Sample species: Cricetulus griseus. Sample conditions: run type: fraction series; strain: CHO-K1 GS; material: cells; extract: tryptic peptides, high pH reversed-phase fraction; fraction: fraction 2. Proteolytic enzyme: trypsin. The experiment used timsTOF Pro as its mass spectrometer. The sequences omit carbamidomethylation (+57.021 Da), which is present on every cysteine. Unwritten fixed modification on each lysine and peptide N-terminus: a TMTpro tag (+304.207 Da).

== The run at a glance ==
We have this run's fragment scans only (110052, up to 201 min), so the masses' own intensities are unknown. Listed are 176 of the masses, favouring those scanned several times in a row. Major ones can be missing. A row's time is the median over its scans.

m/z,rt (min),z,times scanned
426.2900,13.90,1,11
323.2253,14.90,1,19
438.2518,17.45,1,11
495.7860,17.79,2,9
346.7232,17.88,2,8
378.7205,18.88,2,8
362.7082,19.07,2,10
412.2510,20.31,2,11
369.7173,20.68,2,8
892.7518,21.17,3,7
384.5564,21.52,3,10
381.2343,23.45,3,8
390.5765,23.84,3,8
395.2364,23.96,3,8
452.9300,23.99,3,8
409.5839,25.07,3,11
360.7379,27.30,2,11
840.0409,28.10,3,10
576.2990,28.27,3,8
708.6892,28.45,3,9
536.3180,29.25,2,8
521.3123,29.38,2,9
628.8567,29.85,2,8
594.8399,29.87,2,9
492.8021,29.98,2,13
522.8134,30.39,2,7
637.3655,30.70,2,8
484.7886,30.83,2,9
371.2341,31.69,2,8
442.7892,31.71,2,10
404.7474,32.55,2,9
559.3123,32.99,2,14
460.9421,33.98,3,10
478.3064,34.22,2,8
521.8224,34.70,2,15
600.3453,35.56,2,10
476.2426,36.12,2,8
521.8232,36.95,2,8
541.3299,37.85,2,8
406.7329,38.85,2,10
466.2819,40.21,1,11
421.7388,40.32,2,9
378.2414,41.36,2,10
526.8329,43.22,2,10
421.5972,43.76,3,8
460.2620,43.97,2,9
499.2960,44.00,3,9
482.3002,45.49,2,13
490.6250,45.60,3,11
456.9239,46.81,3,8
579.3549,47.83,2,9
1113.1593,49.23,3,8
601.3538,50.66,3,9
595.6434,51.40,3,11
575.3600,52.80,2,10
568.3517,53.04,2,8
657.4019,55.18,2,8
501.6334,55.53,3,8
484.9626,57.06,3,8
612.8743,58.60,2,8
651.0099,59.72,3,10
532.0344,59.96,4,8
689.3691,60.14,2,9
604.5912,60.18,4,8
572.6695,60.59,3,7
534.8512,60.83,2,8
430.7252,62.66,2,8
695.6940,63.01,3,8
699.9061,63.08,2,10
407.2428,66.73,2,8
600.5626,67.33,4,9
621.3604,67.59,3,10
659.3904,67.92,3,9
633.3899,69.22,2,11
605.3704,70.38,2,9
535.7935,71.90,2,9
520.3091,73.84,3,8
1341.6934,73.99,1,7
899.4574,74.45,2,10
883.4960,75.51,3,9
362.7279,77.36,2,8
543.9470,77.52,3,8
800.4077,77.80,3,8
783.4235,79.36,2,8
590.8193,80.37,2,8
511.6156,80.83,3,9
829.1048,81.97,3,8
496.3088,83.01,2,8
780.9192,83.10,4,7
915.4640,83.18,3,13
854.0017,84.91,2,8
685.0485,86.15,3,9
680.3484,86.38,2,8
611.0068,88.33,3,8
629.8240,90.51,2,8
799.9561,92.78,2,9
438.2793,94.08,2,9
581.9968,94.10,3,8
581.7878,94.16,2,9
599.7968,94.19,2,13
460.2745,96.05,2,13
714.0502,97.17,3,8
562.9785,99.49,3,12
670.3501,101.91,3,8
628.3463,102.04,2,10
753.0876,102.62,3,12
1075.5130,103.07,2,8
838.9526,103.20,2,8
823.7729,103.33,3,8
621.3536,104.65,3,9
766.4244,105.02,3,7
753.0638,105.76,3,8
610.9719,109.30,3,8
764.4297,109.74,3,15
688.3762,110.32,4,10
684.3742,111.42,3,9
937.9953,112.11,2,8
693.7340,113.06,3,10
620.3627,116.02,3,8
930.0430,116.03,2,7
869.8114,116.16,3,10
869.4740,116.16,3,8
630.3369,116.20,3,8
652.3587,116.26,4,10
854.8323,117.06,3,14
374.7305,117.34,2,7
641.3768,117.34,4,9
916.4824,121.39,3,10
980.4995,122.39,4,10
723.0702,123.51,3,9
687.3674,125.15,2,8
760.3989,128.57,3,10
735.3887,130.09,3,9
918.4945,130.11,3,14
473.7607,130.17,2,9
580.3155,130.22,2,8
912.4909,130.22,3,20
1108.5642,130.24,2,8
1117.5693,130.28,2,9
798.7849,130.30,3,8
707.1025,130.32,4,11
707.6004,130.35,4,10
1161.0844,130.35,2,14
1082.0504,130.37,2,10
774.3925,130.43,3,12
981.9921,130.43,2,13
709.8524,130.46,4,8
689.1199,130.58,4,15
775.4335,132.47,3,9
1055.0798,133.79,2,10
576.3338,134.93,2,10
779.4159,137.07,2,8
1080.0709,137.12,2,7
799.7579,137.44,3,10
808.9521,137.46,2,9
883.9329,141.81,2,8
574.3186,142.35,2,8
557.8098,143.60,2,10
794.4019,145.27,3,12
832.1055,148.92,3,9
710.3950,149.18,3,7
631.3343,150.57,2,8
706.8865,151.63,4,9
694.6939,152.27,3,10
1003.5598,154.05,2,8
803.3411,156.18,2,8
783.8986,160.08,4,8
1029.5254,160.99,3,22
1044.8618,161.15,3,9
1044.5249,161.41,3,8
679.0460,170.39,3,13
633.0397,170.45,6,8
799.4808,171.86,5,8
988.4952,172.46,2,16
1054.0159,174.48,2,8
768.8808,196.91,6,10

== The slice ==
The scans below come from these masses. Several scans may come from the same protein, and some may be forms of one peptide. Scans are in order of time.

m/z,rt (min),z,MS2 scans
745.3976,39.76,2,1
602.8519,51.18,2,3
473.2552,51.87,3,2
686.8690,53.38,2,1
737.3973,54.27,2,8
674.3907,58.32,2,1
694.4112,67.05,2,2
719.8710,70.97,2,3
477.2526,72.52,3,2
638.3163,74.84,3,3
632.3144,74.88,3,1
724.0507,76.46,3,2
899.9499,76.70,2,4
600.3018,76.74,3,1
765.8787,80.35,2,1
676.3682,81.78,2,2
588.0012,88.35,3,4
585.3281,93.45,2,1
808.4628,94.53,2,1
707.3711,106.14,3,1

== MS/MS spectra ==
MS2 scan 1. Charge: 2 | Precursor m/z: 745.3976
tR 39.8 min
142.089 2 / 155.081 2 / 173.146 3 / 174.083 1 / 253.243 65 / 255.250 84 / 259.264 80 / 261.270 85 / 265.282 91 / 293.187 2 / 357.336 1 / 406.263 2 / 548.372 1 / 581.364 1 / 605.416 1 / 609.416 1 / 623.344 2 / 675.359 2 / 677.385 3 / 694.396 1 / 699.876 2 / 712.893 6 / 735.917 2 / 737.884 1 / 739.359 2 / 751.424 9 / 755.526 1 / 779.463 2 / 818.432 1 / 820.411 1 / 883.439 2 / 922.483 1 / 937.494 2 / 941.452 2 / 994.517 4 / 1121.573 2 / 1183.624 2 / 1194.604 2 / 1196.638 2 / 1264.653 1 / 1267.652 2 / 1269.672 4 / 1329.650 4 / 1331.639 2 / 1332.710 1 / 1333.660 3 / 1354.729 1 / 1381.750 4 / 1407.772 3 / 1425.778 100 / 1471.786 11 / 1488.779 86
Annotated peaks:
694.396 y(3)
751.424 y(4)
937.494 y(6)
406.263 b(1)
739.359 b(4)
677.385 y(3)-NH3
675.359 b(4)-CH4SO
Rank 1: TM[Oxidation]ADGNEK, probability 90%
Protein: 14-3-3 protein eta isoform X2 (Ywhah, A0A3L7INR8)

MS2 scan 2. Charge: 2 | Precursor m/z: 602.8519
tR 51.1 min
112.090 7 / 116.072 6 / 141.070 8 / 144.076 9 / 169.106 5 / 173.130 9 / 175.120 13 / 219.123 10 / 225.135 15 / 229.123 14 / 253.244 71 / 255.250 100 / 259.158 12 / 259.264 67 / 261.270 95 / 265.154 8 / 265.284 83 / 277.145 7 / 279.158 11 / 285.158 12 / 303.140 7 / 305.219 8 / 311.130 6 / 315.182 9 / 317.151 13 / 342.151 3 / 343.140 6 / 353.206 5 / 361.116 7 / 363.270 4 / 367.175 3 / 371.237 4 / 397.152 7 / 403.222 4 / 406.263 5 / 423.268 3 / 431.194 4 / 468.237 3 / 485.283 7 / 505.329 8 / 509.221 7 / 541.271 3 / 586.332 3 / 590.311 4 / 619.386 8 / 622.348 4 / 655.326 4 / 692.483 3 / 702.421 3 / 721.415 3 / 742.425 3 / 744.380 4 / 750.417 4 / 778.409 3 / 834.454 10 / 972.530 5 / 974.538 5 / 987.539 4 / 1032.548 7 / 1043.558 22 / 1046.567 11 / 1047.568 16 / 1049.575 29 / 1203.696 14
Annotated peaks:
175.120 y(1)
371.237 y(3)
485.283 y(4)
586.332 y(5)
406.263 b(1)
505.329 b(2)
834.454 b(5)
285.158 y(5)-NH3++
702.421 b(4)-H2O
Rank 1: TVNTNVPR, probability 80%
Protein: Macrophage migration inhibitory factor (Mif, G3HY08), if the peptide is right

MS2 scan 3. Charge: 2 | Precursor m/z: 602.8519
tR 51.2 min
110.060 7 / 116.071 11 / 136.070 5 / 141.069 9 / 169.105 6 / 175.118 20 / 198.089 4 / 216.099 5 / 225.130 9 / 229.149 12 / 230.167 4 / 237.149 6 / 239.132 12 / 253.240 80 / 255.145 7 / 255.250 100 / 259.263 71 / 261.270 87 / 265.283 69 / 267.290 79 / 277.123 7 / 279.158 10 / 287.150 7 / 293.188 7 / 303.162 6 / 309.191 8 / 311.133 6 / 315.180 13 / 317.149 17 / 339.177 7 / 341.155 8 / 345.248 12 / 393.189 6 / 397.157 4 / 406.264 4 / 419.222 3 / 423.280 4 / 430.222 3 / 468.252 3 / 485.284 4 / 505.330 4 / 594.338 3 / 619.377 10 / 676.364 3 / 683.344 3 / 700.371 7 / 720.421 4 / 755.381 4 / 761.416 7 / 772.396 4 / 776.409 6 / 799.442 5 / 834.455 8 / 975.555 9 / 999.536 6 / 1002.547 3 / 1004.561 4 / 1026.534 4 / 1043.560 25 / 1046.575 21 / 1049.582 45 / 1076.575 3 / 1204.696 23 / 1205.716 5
Annotated peaks:
175.118 y(1)
485.284 y(4)
700.371 y(6)
799.442 y(7)
406.264 b(1)
505.330 b(2)
619.377 b(3)
720.421 b(4)
834.455 b(5)
255.145 y(2)-NH3
468.252 y(4)-NH3
683.344 y(6)-NH3
594.338 prec-NH3++
1204.696 prec
Rank 1: TVNTNVPR, probability 80%
Protein: Macrophage migration inhibitory factor (Mif, G3HY08), if the peptide is right

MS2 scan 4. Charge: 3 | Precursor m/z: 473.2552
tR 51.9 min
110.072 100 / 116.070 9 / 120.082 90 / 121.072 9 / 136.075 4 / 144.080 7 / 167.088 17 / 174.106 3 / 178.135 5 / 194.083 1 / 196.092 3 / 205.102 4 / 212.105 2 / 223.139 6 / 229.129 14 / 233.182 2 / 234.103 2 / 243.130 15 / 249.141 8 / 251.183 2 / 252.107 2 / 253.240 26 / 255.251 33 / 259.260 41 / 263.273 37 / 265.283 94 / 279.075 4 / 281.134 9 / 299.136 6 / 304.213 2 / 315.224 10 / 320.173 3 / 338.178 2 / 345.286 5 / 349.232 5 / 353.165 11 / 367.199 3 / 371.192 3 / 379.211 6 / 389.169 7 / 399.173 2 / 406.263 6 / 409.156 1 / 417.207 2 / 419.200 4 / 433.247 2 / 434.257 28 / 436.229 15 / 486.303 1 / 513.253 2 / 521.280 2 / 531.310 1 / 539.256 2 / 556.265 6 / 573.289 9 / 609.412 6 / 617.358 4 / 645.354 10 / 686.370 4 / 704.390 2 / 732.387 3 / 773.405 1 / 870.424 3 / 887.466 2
Annotated peaks:
379.211 y(3)
436.229 y(4)
573.289 y(5)
686.370 y(6)
773.405 y(7)
434.257 b(1)
531.310 b(2)
645.354 b(3)
732.387 b(4)
419.200 y(4)-NH3
556.265 y(5)-NH3
870.424 y(8)-NH3
406.263 a(1)
617.358 a(3)
704.390 a(4)
252.107 int HGG
299.136 int PNS
110.072 imm. H
120.082 imm. F
Rank 1: EPNSLHGGFR, probability 99%
Protein: Aldose 1-epimerase (Galm, G3HSZ6)

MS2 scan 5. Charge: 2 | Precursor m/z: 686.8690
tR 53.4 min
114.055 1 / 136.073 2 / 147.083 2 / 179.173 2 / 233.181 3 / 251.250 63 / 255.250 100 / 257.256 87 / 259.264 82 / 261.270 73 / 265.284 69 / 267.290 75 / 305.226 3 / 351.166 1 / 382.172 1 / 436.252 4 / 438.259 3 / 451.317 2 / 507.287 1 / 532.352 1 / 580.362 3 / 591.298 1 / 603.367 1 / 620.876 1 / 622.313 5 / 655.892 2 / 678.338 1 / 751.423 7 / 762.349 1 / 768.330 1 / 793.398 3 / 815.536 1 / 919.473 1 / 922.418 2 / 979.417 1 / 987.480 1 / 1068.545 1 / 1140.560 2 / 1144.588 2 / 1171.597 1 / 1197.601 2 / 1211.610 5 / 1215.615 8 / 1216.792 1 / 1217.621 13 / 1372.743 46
Annotated peaks:
451.317 y(1)
580.362 y(2)
751.423 y(4)
436.252 b(1)
507.287 b(2)
622.313 b(3)
922.418 b(6)
919.473 y(6)-H2O
Rank 1: MADGNEK, probability 80%
Protein: 14-3-3 protein eta isoform X2 (Ywhah, A0A3L7INR8), if the peptide is right

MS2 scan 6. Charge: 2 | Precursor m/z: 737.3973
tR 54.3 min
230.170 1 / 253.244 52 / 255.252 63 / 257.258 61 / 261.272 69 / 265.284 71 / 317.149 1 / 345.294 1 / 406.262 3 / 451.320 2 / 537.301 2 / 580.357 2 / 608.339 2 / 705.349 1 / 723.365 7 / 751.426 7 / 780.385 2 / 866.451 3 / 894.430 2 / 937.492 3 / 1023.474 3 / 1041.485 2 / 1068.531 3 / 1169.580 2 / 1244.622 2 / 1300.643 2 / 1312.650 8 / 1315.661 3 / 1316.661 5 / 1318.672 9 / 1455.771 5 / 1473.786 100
Compared with scan 1, this peptide measures about 16.00 Da lighter. Recurring here: scan 1's b(1), y(4) and y(6). Shifted by that mass: scan 1's b(4) to 723.365.
Annotated peaks:
451.320 y(1)
580.357 y(2)
751.426 y(4)
866.451 y(5)
937.492 y(6)
1068.531 y(7)
406.262 b(1)
537.301 b(2)
608.339 b(3)
723.365 b(4)
780.385 b(5)
894.430 b(6)
1023.474 b(7)
705.349 b(4)-H2O
1473.786 prec
Rank 1: TMADGNEK, probability 90%
Protein: 14-3-3 protein eta isoform X2 (Ywhah, A0A3L7INR8)

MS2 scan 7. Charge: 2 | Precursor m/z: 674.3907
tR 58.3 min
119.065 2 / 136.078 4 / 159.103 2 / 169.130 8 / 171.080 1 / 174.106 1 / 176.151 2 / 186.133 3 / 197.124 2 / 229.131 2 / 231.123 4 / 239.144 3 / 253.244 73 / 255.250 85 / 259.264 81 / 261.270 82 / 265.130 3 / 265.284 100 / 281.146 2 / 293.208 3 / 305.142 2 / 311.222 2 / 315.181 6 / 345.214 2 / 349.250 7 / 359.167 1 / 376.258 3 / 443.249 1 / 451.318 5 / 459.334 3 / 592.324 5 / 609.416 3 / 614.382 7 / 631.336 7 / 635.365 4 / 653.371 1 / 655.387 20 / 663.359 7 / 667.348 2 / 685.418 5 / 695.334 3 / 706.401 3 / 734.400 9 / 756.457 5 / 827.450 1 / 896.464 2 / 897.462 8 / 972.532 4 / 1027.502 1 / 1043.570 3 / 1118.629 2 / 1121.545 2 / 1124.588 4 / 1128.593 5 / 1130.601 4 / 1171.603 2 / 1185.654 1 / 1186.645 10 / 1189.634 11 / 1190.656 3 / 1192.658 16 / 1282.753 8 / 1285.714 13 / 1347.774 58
Annotated peaks:
451.318 y(1)
614.382 y(2)
685.418 y(3)
756.457 y(4)
443.249 y(5)++
972.532 y(6)
592.324 b(3)
663.359 b(4)
734.400 b(5)
897.462 b(6)
635.365 a(4)
706.401 a(5)
1347.774 prec
136.078 imm. Y
Rank 1: ASEAAYK, probability 85%
Protein: 14-3-3 protein eta isoform X2 (Ywhah, A0A3L7INR8)

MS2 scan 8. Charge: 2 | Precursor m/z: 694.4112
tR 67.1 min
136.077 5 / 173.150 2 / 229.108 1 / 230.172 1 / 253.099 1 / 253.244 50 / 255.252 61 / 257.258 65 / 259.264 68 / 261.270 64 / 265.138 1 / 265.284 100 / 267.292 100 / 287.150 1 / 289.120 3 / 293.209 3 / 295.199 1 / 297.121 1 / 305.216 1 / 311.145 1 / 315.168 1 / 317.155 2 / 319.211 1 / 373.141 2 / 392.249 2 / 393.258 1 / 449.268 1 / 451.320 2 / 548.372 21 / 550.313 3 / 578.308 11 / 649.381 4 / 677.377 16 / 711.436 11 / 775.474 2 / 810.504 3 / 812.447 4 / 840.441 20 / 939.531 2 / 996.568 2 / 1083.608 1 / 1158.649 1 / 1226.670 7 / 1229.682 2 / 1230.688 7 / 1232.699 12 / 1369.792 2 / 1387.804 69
Annotated peaks:
451.320 y(1)
548.372 y(2)
711.436 y(3)
810.504 y(4)
996.568 y(6)
392.249 b(1)
449.268 b(2)
578.308 b(3)
677.377 b(4)
840.441 b(5)
550.313 a(3)
649.381 a(4)
812.447 a(5)
1387.804 prec
136.077 imm. Y
305.216 tag ion
Rank 1: SGEVYPK, probability 90%
Protein: Aldose 1-epimerase (Galm, G3HSZ6)

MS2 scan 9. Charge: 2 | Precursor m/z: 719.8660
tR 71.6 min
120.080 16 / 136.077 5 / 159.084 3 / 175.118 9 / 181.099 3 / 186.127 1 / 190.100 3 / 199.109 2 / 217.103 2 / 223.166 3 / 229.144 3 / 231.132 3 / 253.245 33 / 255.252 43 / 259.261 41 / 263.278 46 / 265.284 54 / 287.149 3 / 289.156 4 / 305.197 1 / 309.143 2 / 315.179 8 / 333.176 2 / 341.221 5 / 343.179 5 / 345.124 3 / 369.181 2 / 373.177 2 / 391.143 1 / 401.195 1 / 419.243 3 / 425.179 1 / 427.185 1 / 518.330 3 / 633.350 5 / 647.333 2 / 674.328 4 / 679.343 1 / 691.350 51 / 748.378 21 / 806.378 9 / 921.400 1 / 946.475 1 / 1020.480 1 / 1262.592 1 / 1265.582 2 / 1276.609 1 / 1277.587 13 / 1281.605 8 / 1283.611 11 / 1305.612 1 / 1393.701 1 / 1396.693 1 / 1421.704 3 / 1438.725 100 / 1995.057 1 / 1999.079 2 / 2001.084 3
Annotated peaks:
175.118 y(1)
691.350 y(6)
806.378 y(7)
921.400 y(8)
1020.480 y(9)
518.330 b(2)
633.350 b(3)
748.378 b(4)
946.475 b(6)
674.328 y(6)-NH3
1438.725 prec
120.080 imm. F
Rank 1: NVDDPTGNFR, probability 99%
Protein: Lectin, mannose-binding 2 (Lman2, G3H177)

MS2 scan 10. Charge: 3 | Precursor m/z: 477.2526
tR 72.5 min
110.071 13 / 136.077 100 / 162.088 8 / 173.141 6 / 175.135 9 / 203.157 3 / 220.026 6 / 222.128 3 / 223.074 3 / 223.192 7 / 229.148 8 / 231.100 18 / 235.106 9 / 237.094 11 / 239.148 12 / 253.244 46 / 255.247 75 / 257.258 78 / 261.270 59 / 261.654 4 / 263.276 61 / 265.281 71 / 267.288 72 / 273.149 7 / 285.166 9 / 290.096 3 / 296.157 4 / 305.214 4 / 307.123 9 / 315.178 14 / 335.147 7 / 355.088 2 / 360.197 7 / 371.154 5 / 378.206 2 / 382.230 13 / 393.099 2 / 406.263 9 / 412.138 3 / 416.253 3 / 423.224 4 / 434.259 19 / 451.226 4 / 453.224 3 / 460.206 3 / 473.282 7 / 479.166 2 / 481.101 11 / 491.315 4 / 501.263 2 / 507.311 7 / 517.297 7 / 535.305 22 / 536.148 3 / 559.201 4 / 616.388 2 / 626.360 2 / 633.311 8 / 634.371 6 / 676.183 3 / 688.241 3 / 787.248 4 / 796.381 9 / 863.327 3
Annotated peaks:
360.197 y(3)
473.282 y(4)
633.311 y(5)
796.381 y(6)
434.259 b(1)
535.305 b(2)
634.371 b(3)
285.166 y(2)-H2O
517.297 b(2)-H2O
406.263 a(1)
507.311 a(2)
136.077 imm. Y
305.214 tag ion
Rank 1: ETVYCIGQR, probability 99%
Protein: Cytoplasmic protein (Nck1, A0A8C2LS35)

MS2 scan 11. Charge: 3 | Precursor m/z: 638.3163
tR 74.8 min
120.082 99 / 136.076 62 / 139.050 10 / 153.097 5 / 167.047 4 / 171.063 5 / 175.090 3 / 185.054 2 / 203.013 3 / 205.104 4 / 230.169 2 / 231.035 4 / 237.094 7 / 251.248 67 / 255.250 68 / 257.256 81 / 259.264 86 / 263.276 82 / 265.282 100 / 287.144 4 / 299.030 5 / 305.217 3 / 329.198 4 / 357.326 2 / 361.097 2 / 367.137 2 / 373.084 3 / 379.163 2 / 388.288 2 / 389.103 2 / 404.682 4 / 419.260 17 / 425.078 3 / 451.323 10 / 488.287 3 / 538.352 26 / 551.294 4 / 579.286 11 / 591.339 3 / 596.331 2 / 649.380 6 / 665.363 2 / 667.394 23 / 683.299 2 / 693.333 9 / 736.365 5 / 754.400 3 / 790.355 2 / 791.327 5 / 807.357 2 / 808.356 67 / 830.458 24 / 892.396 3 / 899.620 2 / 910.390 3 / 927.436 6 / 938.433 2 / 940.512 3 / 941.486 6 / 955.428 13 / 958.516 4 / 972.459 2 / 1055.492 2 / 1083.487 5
Annotated peaks:
451.323 y(1)
538.352 y(2)
667.394 y(3)
830.458 y(4)
958.516 y(5)
419.260 b(1)
579.286 b(2)
693.333 b(3)
808.356 b(4)
955.428 b(5)
1083.487 b(6)
649.380 y(3)-H2O
940.512 y(5)-H2O
941.486 y(5)-NH3
790.355 b(4)-H2O
791.327 b(4)-NH3
551.294 a(2)
927.436 a(5)
1055.492 a(6)
120.082 imm. F
136.076 imm. Y
305.217 tag ion
Rank 1: NCNDFQYESK, probability 99%
Protein: 14-3-3 protein eta isoform X2 (Ywhah, A0A3L7INR8)

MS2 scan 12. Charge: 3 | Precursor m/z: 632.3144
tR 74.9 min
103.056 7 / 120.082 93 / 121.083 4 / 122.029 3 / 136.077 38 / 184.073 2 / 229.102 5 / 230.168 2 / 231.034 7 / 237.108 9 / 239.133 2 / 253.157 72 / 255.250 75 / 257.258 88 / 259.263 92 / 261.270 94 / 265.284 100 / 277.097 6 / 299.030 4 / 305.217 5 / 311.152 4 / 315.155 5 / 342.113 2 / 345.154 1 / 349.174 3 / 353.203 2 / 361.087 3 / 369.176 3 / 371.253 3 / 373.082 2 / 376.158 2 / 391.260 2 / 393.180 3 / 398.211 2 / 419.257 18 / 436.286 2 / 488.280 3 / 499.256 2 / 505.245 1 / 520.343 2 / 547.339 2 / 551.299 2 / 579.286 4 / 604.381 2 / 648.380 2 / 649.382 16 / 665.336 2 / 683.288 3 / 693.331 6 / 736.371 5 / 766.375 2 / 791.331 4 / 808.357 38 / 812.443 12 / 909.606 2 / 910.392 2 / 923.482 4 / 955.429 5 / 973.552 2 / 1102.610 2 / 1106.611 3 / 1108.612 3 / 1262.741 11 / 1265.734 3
Annotated peaks:
649.382 y(3)
812.443 y(4)
419.257 b(1)
579.286 b(2)
693.331 b(3)
808.357 b(4)
955.429 b(5)
520.343 y(2)-H2O
398.211 y(4)-NH3++
923.482 y(5)-NH3
791.331 b(4)-NH3
391.260 a(1)
551.299 a(2)
665.336 a(3)
120.082 imm. F
136.077 imm. Y
Rank 1: NCNDFQYE[Dehydrated]SK, probability 45%; alternatively NCNDFQYES[Dehydrated]K, probability 45%
Protein: 14-3-3 protein eta isoform X2 (Ywhah, A0A3L7INR8)

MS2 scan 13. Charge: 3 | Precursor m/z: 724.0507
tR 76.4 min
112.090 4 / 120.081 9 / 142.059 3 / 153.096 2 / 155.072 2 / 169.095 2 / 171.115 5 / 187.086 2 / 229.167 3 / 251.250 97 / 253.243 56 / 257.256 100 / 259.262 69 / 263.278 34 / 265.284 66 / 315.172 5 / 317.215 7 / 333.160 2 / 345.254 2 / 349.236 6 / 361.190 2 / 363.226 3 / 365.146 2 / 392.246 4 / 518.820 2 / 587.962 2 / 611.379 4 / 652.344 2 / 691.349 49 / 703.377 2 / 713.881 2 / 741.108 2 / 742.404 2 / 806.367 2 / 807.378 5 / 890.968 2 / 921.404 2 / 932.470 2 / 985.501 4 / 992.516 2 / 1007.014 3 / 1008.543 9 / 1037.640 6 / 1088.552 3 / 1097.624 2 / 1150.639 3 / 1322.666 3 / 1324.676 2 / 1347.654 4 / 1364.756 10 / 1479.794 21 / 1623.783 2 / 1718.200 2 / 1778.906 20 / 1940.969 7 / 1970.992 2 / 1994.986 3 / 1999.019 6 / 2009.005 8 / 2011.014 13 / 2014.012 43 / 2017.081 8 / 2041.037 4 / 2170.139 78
Against scan 9, this peptide measures about 731.41 Da heavier. Recurring here: that scan's y(6), y(7) and y(8). Shifted by that mass: scan 9's b(3) to 1364.756 (b(7) here), b(4) to 1479.794 (b(8) here).
Annotated peaks:
691.349 y(6)
806.367 y(7)
921.404 y(8)
1778.906 y(13)
392.246 b(1)
518.820 b(4)++
1364.756 b(7)
1479.794 b(8)
2170.139 prec
120.081 imm. F
Rank 1: SPKDNVDDPTGNFR, probability 90%
Protein: Lectin, mannose-binding 2 (Lman2, G3H177)

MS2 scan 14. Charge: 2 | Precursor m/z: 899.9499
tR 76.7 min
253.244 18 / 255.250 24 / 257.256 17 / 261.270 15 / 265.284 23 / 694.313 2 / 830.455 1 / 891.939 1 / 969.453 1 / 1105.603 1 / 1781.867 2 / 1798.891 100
Compared with scan 11, this peptide measures about 114.04 Da lighter. The peaks in common include that scan's y(4). Shifted by that mass: that scan's b(4) to 694.313 (b(3) here), b(6) to 969.453 (b(5) here).
Annotated peaks:
830.455 y(4)
1105.603 y(6)
694.313 b(3)
969.453 b(5)
1798.891 prec
Rank 1: CNDFQYESK, probability 70%
Protein: 14-3-3 protein eta isoform X2 (Ywhah, A0A3L7INR8), if the peptide is right

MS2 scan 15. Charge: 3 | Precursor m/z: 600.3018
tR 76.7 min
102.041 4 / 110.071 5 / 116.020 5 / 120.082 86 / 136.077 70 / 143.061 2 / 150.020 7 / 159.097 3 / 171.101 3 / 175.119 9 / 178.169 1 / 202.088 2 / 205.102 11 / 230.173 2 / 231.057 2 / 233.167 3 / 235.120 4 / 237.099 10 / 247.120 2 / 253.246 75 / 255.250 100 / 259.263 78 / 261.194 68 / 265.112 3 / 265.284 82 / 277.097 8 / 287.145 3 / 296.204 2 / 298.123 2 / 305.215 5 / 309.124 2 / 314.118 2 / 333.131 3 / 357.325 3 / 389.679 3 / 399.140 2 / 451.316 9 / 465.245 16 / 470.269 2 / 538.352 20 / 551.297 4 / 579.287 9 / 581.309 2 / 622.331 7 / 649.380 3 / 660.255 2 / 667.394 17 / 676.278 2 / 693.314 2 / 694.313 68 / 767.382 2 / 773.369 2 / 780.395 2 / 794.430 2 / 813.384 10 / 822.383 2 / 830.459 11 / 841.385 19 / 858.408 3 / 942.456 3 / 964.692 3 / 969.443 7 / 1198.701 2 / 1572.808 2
Relative to scan 11, the neutral mass is about 114.04 Da lighter. Recurring here: that scan's y(1), y(2), y(3) and y(4). Moved by the same mass: that scan's b(2) to 465.245 (b(1) here), b(3) to 579.287 (b(2) here), b(4) to 694.313 (b(3) here), b(5) to 841.385 (b(4) here), b(6) to 969.443 (b(5) here).
Annotated peaks:
451.316 y(1)
538.352 y(2)
667.394 y(3)
830.459 y(4)
465.245 b(1)
579.287 b(2)
694.313 b(3)
841.385 b(4)
969.443 b(5)
649.380 y(3)-H2O
551.297 a(2)
813.384 a(4)
120.082 imm. F
136.077 imm. Y
305.215 tag ion
Rank 1: CNDFQYESK, probability 99%
Protein: 14-3-3 protein eta isoform X2 (Ywhah, A0A3L7INR8)

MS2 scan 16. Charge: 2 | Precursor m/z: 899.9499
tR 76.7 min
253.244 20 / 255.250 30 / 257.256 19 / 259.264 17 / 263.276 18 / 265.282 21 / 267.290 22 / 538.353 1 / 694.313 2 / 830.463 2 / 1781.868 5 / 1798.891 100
Same neutral mass as scan 15, at another charge and at about the same time. The peaks in common include scan 15's b(3), y(2) and y(4).
Annotated peaks:
538.353 y(2)
830.463 y(4)
694.313 b(3)
1798.891 prec
Rank 1: CNDFQYESK, probability 80%
Protein: 14-3-3 protein eta isoform X2 (Ywhah, A0A3L7INR8), if the peptide is right

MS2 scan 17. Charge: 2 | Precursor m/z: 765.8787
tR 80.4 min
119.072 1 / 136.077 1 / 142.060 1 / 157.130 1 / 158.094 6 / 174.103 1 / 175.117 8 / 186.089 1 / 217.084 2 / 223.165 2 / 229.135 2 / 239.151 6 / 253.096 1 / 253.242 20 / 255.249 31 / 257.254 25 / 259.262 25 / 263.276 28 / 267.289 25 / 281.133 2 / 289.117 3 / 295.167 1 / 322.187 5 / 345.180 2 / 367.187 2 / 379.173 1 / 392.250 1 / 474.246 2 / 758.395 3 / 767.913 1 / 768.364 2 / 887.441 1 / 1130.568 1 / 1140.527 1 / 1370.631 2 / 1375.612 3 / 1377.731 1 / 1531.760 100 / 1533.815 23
Annotated peaks:
175.117 y(1)
322.187 y(2)
392.250 b(1)
158.094 y(1)-NH3
Rank 1: SELAGCTADFR, probability 55%
Protein: Lectin, mannose-binding 2 (Lman2, G3H177), if the peptide is right

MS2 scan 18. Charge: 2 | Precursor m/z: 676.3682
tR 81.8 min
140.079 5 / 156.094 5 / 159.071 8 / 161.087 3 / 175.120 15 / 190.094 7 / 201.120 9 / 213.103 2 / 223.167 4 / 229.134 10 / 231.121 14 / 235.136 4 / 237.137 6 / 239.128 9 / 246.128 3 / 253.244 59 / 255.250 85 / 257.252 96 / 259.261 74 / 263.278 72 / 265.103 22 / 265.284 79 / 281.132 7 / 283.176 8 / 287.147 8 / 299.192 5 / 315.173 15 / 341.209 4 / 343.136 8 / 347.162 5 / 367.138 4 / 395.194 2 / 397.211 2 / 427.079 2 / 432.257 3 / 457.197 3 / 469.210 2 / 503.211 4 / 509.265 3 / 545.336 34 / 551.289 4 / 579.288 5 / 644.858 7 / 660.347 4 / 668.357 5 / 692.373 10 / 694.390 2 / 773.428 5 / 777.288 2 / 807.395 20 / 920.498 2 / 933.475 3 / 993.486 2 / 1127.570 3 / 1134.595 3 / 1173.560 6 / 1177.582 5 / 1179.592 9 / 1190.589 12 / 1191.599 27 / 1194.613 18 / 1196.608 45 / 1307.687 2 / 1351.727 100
Annotated peaks:
175.120 y(1)
432.257 y(4)
545.336 y(5)
933.475 y(8)
579.288 b(2)
692.373 b(3)
807.395 b(4)
920.498 b(5)
551.289 a(2)
1351.727 prec
Rank 1: NCIDITGVR, probability 90%
Protein: Lectin, mannose-binding 2 (Lman2, G3H177)

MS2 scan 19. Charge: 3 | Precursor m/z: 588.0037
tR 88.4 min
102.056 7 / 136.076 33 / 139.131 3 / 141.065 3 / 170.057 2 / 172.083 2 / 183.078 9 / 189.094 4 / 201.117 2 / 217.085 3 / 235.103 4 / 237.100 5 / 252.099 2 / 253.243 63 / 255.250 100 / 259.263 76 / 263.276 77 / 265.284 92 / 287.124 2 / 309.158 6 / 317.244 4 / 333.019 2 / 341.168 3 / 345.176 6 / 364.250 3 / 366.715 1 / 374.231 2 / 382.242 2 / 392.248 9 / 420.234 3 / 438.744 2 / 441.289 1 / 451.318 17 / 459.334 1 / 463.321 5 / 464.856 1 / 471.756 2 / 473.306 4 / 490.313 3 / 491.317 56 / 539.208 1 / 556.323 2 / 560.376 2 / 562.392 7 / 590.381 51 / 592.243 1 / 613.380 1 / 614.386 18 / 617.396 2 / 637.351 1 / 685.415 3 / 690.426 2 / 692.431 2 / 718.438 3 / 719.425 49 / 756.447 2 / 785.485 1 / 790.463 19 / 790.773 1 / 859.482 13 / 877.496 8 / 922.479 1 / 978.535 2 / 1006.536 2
Compared with scan 7, this peptide measures about 414.22 Da heavier. Shared peaks include scan 7's y(1), y(2), y(3) and y(4). Shifted by that mass: that scan's b(3) to 1006.536 (b(7) here).
Annotated peaks:
451.318 y(1)
614.386 y(2)
685.415 y(3)
756.447 y(4)
392.248 b(1)
491.317 b(2)
590.381 b(3)
719.425 b(4)
790.463 b(5)
877.496 b(6)
1006.536 b(7)
473.306 b(2)-H2O
859.482 b(6)-H2O
364.250 a(1)
463.321 a(2)
562.392 a(3)
978.535 a(7)
102.056 imm. E
136.076 imm. Y
Rank 1: SVVEASEAAYK, probability 99%
Protein: 14-3-3 protein eta isoform X2 (Ywhah, A0A3L7INR8)

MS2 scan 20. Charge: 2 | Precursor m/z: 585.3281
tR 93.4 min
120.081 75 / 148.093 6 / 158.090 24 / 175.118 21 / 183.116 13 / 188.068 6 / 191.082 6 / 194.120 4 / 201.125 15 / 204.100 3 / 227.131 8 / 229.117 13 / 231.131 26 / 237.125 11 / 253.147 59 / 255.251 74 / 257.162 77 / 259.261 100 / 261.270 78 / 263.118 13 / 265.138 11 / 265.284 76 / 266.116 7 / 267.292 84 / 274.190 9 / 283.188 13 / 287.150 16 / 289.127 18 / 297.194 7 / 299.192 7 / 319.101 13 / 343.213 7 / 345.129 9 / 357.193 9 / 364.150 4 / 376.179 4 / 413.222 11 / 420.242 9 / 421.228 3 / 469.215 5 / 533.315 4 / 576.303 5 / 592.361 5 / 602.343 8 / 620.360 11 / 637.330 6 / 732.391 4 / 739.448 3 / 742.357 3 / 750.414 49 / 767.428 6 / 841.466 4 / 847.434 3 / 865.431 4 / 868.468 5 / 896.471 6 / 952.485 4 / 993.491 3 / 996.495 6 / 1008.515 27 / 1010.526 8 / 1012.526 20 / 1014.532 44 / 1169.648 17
Annotated peaks:
175.118 y(1)
274.190 y(2)
637.330 y(5)
750.414 y(6)
420.242 b(1)
620.360 b(3)
767.428 b(4)
896.471 b(5)
158.090 y(1)-NH3
257.162 y(2)-NH3
602.343 b(3)-H2O
592.361 a(3)
1169.648 prec
364.150 int SFE
120.081 imm. F
Rank 1: DLSFEVR, probability 99%
Protein: ATP-binding cassette sub-family D member 3 (Abcd3, A0A8C2MV85)

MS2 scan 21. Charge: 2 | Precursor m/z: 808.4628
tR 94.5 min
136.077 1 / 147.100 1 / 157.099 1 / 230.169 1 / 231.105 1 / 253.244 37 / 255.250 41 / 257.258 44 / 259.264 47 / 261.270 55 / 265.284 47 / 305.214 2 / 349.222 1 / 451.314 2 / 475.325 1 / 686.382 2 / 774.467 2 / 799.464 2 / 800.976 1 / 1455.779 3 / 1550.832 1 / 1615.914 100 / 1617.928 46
Annotated peaks:
451.314 y(1)
799.464 prec-H2O++
1615.914 prec
305.214 tag ion
Rank 1: SGETEPFLK, probability 60%
Protein: B-cell CLL/lymphoma 9-like protein isoform X1 (Bcl9l, A0A9J7FXW9), if the peptide is right

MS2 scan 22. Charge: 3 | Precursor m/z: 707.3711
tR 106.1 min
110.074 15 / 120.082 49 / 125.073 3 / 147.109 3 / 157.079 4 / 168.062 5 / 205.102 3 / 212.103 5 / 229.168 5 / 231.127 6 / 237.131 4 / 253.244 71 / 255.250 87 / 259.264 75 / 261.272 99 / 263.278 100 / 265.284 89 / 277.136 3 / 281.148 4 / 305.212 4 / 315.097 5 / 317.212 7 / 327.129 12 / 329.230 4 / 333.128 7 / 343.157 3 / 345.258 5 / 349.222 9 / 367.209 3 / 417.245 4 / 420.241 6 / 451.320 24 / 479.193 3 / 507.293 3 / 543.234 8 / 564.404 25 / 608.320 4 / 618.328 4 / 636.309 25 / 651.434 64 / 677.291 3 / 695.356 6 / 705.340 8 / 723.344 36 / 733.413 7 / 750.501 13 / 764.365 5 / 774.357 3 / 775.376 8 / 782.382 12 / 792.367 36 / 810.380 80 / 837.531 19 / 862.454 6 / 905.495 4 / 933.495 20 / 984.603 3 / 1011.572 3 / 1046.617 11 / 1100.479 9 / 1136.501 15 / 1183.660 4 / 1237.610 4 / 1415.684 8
Annotated peaks:
451.320 y(1)
564.404 y(2)
651.434 y(3)
750.501 y(4)
837.531 y(5)
984.603 y(6)
420.241 b(1)
636.309 b(3)
723.344 b(4)
810.380 b(5)
1136.501 b(8)
317.212 y(3)-H2O++
705.340 b(4)-H2O
792.367 b(5)-H2O
608.320 a(3)
695.356 a(4)
782.382 a(5)
327.129 int PND
120.082 imm. F
305.212 tag ion
Rank 1: DSESSPNDFSVSLK, probability 99%
Protein: Cytoplasmic protein (Nck1, A0A8C2LS35)

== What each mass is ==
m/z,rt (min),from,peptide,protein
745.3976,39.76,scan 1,TM[Oxidation]ADGNEK,Ywhah
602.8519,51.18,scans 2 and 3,TVNTNVPR (uncertain),"Mif, if the peptide is right"
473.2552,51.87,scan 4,EPNSLHGGFR,Galm
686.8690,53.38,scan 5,MADGNEK (uncertain),"Ywhah, if the peptide is right"
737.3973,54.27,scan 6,TMADGNEK,Ywhah
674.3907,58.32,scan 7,ASEAAYK,Ywhah
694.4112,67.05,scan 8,SGEVYPK,Galm
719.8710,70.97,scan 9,NVDDPTGNFR,Lman2
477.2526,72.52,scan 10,ETVYCIGQR,Nck1
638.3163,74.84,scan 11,NCNDFQYESK,Ywhah
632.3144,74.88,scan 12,NCNDFQYE[Dehydrated]SK (site uncertain),Ywhah
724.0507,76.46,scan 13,SPKDNVDDPTGNFR,Lman2
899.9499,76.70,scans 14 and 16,CNDFQYESK (uncertain),"Ywhah, if the peptide is right"
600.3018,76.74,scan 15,CNDFQYESK,Ywhah
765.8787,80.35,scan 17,SELAGCTADFR (uncertain),"Lman2, if the peptide is right"
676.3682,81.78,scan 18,NCIDITGVR,Lman2
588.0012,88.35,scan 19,SVVEASEAAYK,Ywhah
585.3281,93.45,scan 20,DLSFEVR,Abcd3
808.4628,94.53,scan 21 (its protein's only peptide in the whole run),SGETEPFLK (uncertain),"Bcl9l, if the peptide is right (rests on one peptide)"
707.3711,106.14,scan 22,DSESSPNDFSVSLK,Nck1

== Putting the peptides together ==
- Scans 1, 6, 7, 11, 12, 15 and 19: 5 peptides of 14-3-3 protein eta isoform X2 (Ywhah, A0A3L7INR8). These scans cover residues 70-77, 111-120 and 145-155 of its 246 residues. Scans 5, 14 and 16 may belong here too.
- Scans 4 and 8: 2 peptides of Aldose 1-epimerase (Galm, G3HSZ6). These scans cover residues 102-111 and 294-300 of its 342 residues.
- Scans 9, 13 and 18: 3 peptides of Lectin, mannose-binding 2 (Lman2, G3H177). These scans cover residues 238-246 and 301-314 of its 356 residues. Scan 17 may belong here too.
- Scans 10 and 22: 2 peptides of Cytoplasmic protein (Nck1, A0A8C2LS35). These scans cover residues 309-322 and 336-344 of its 377 residues.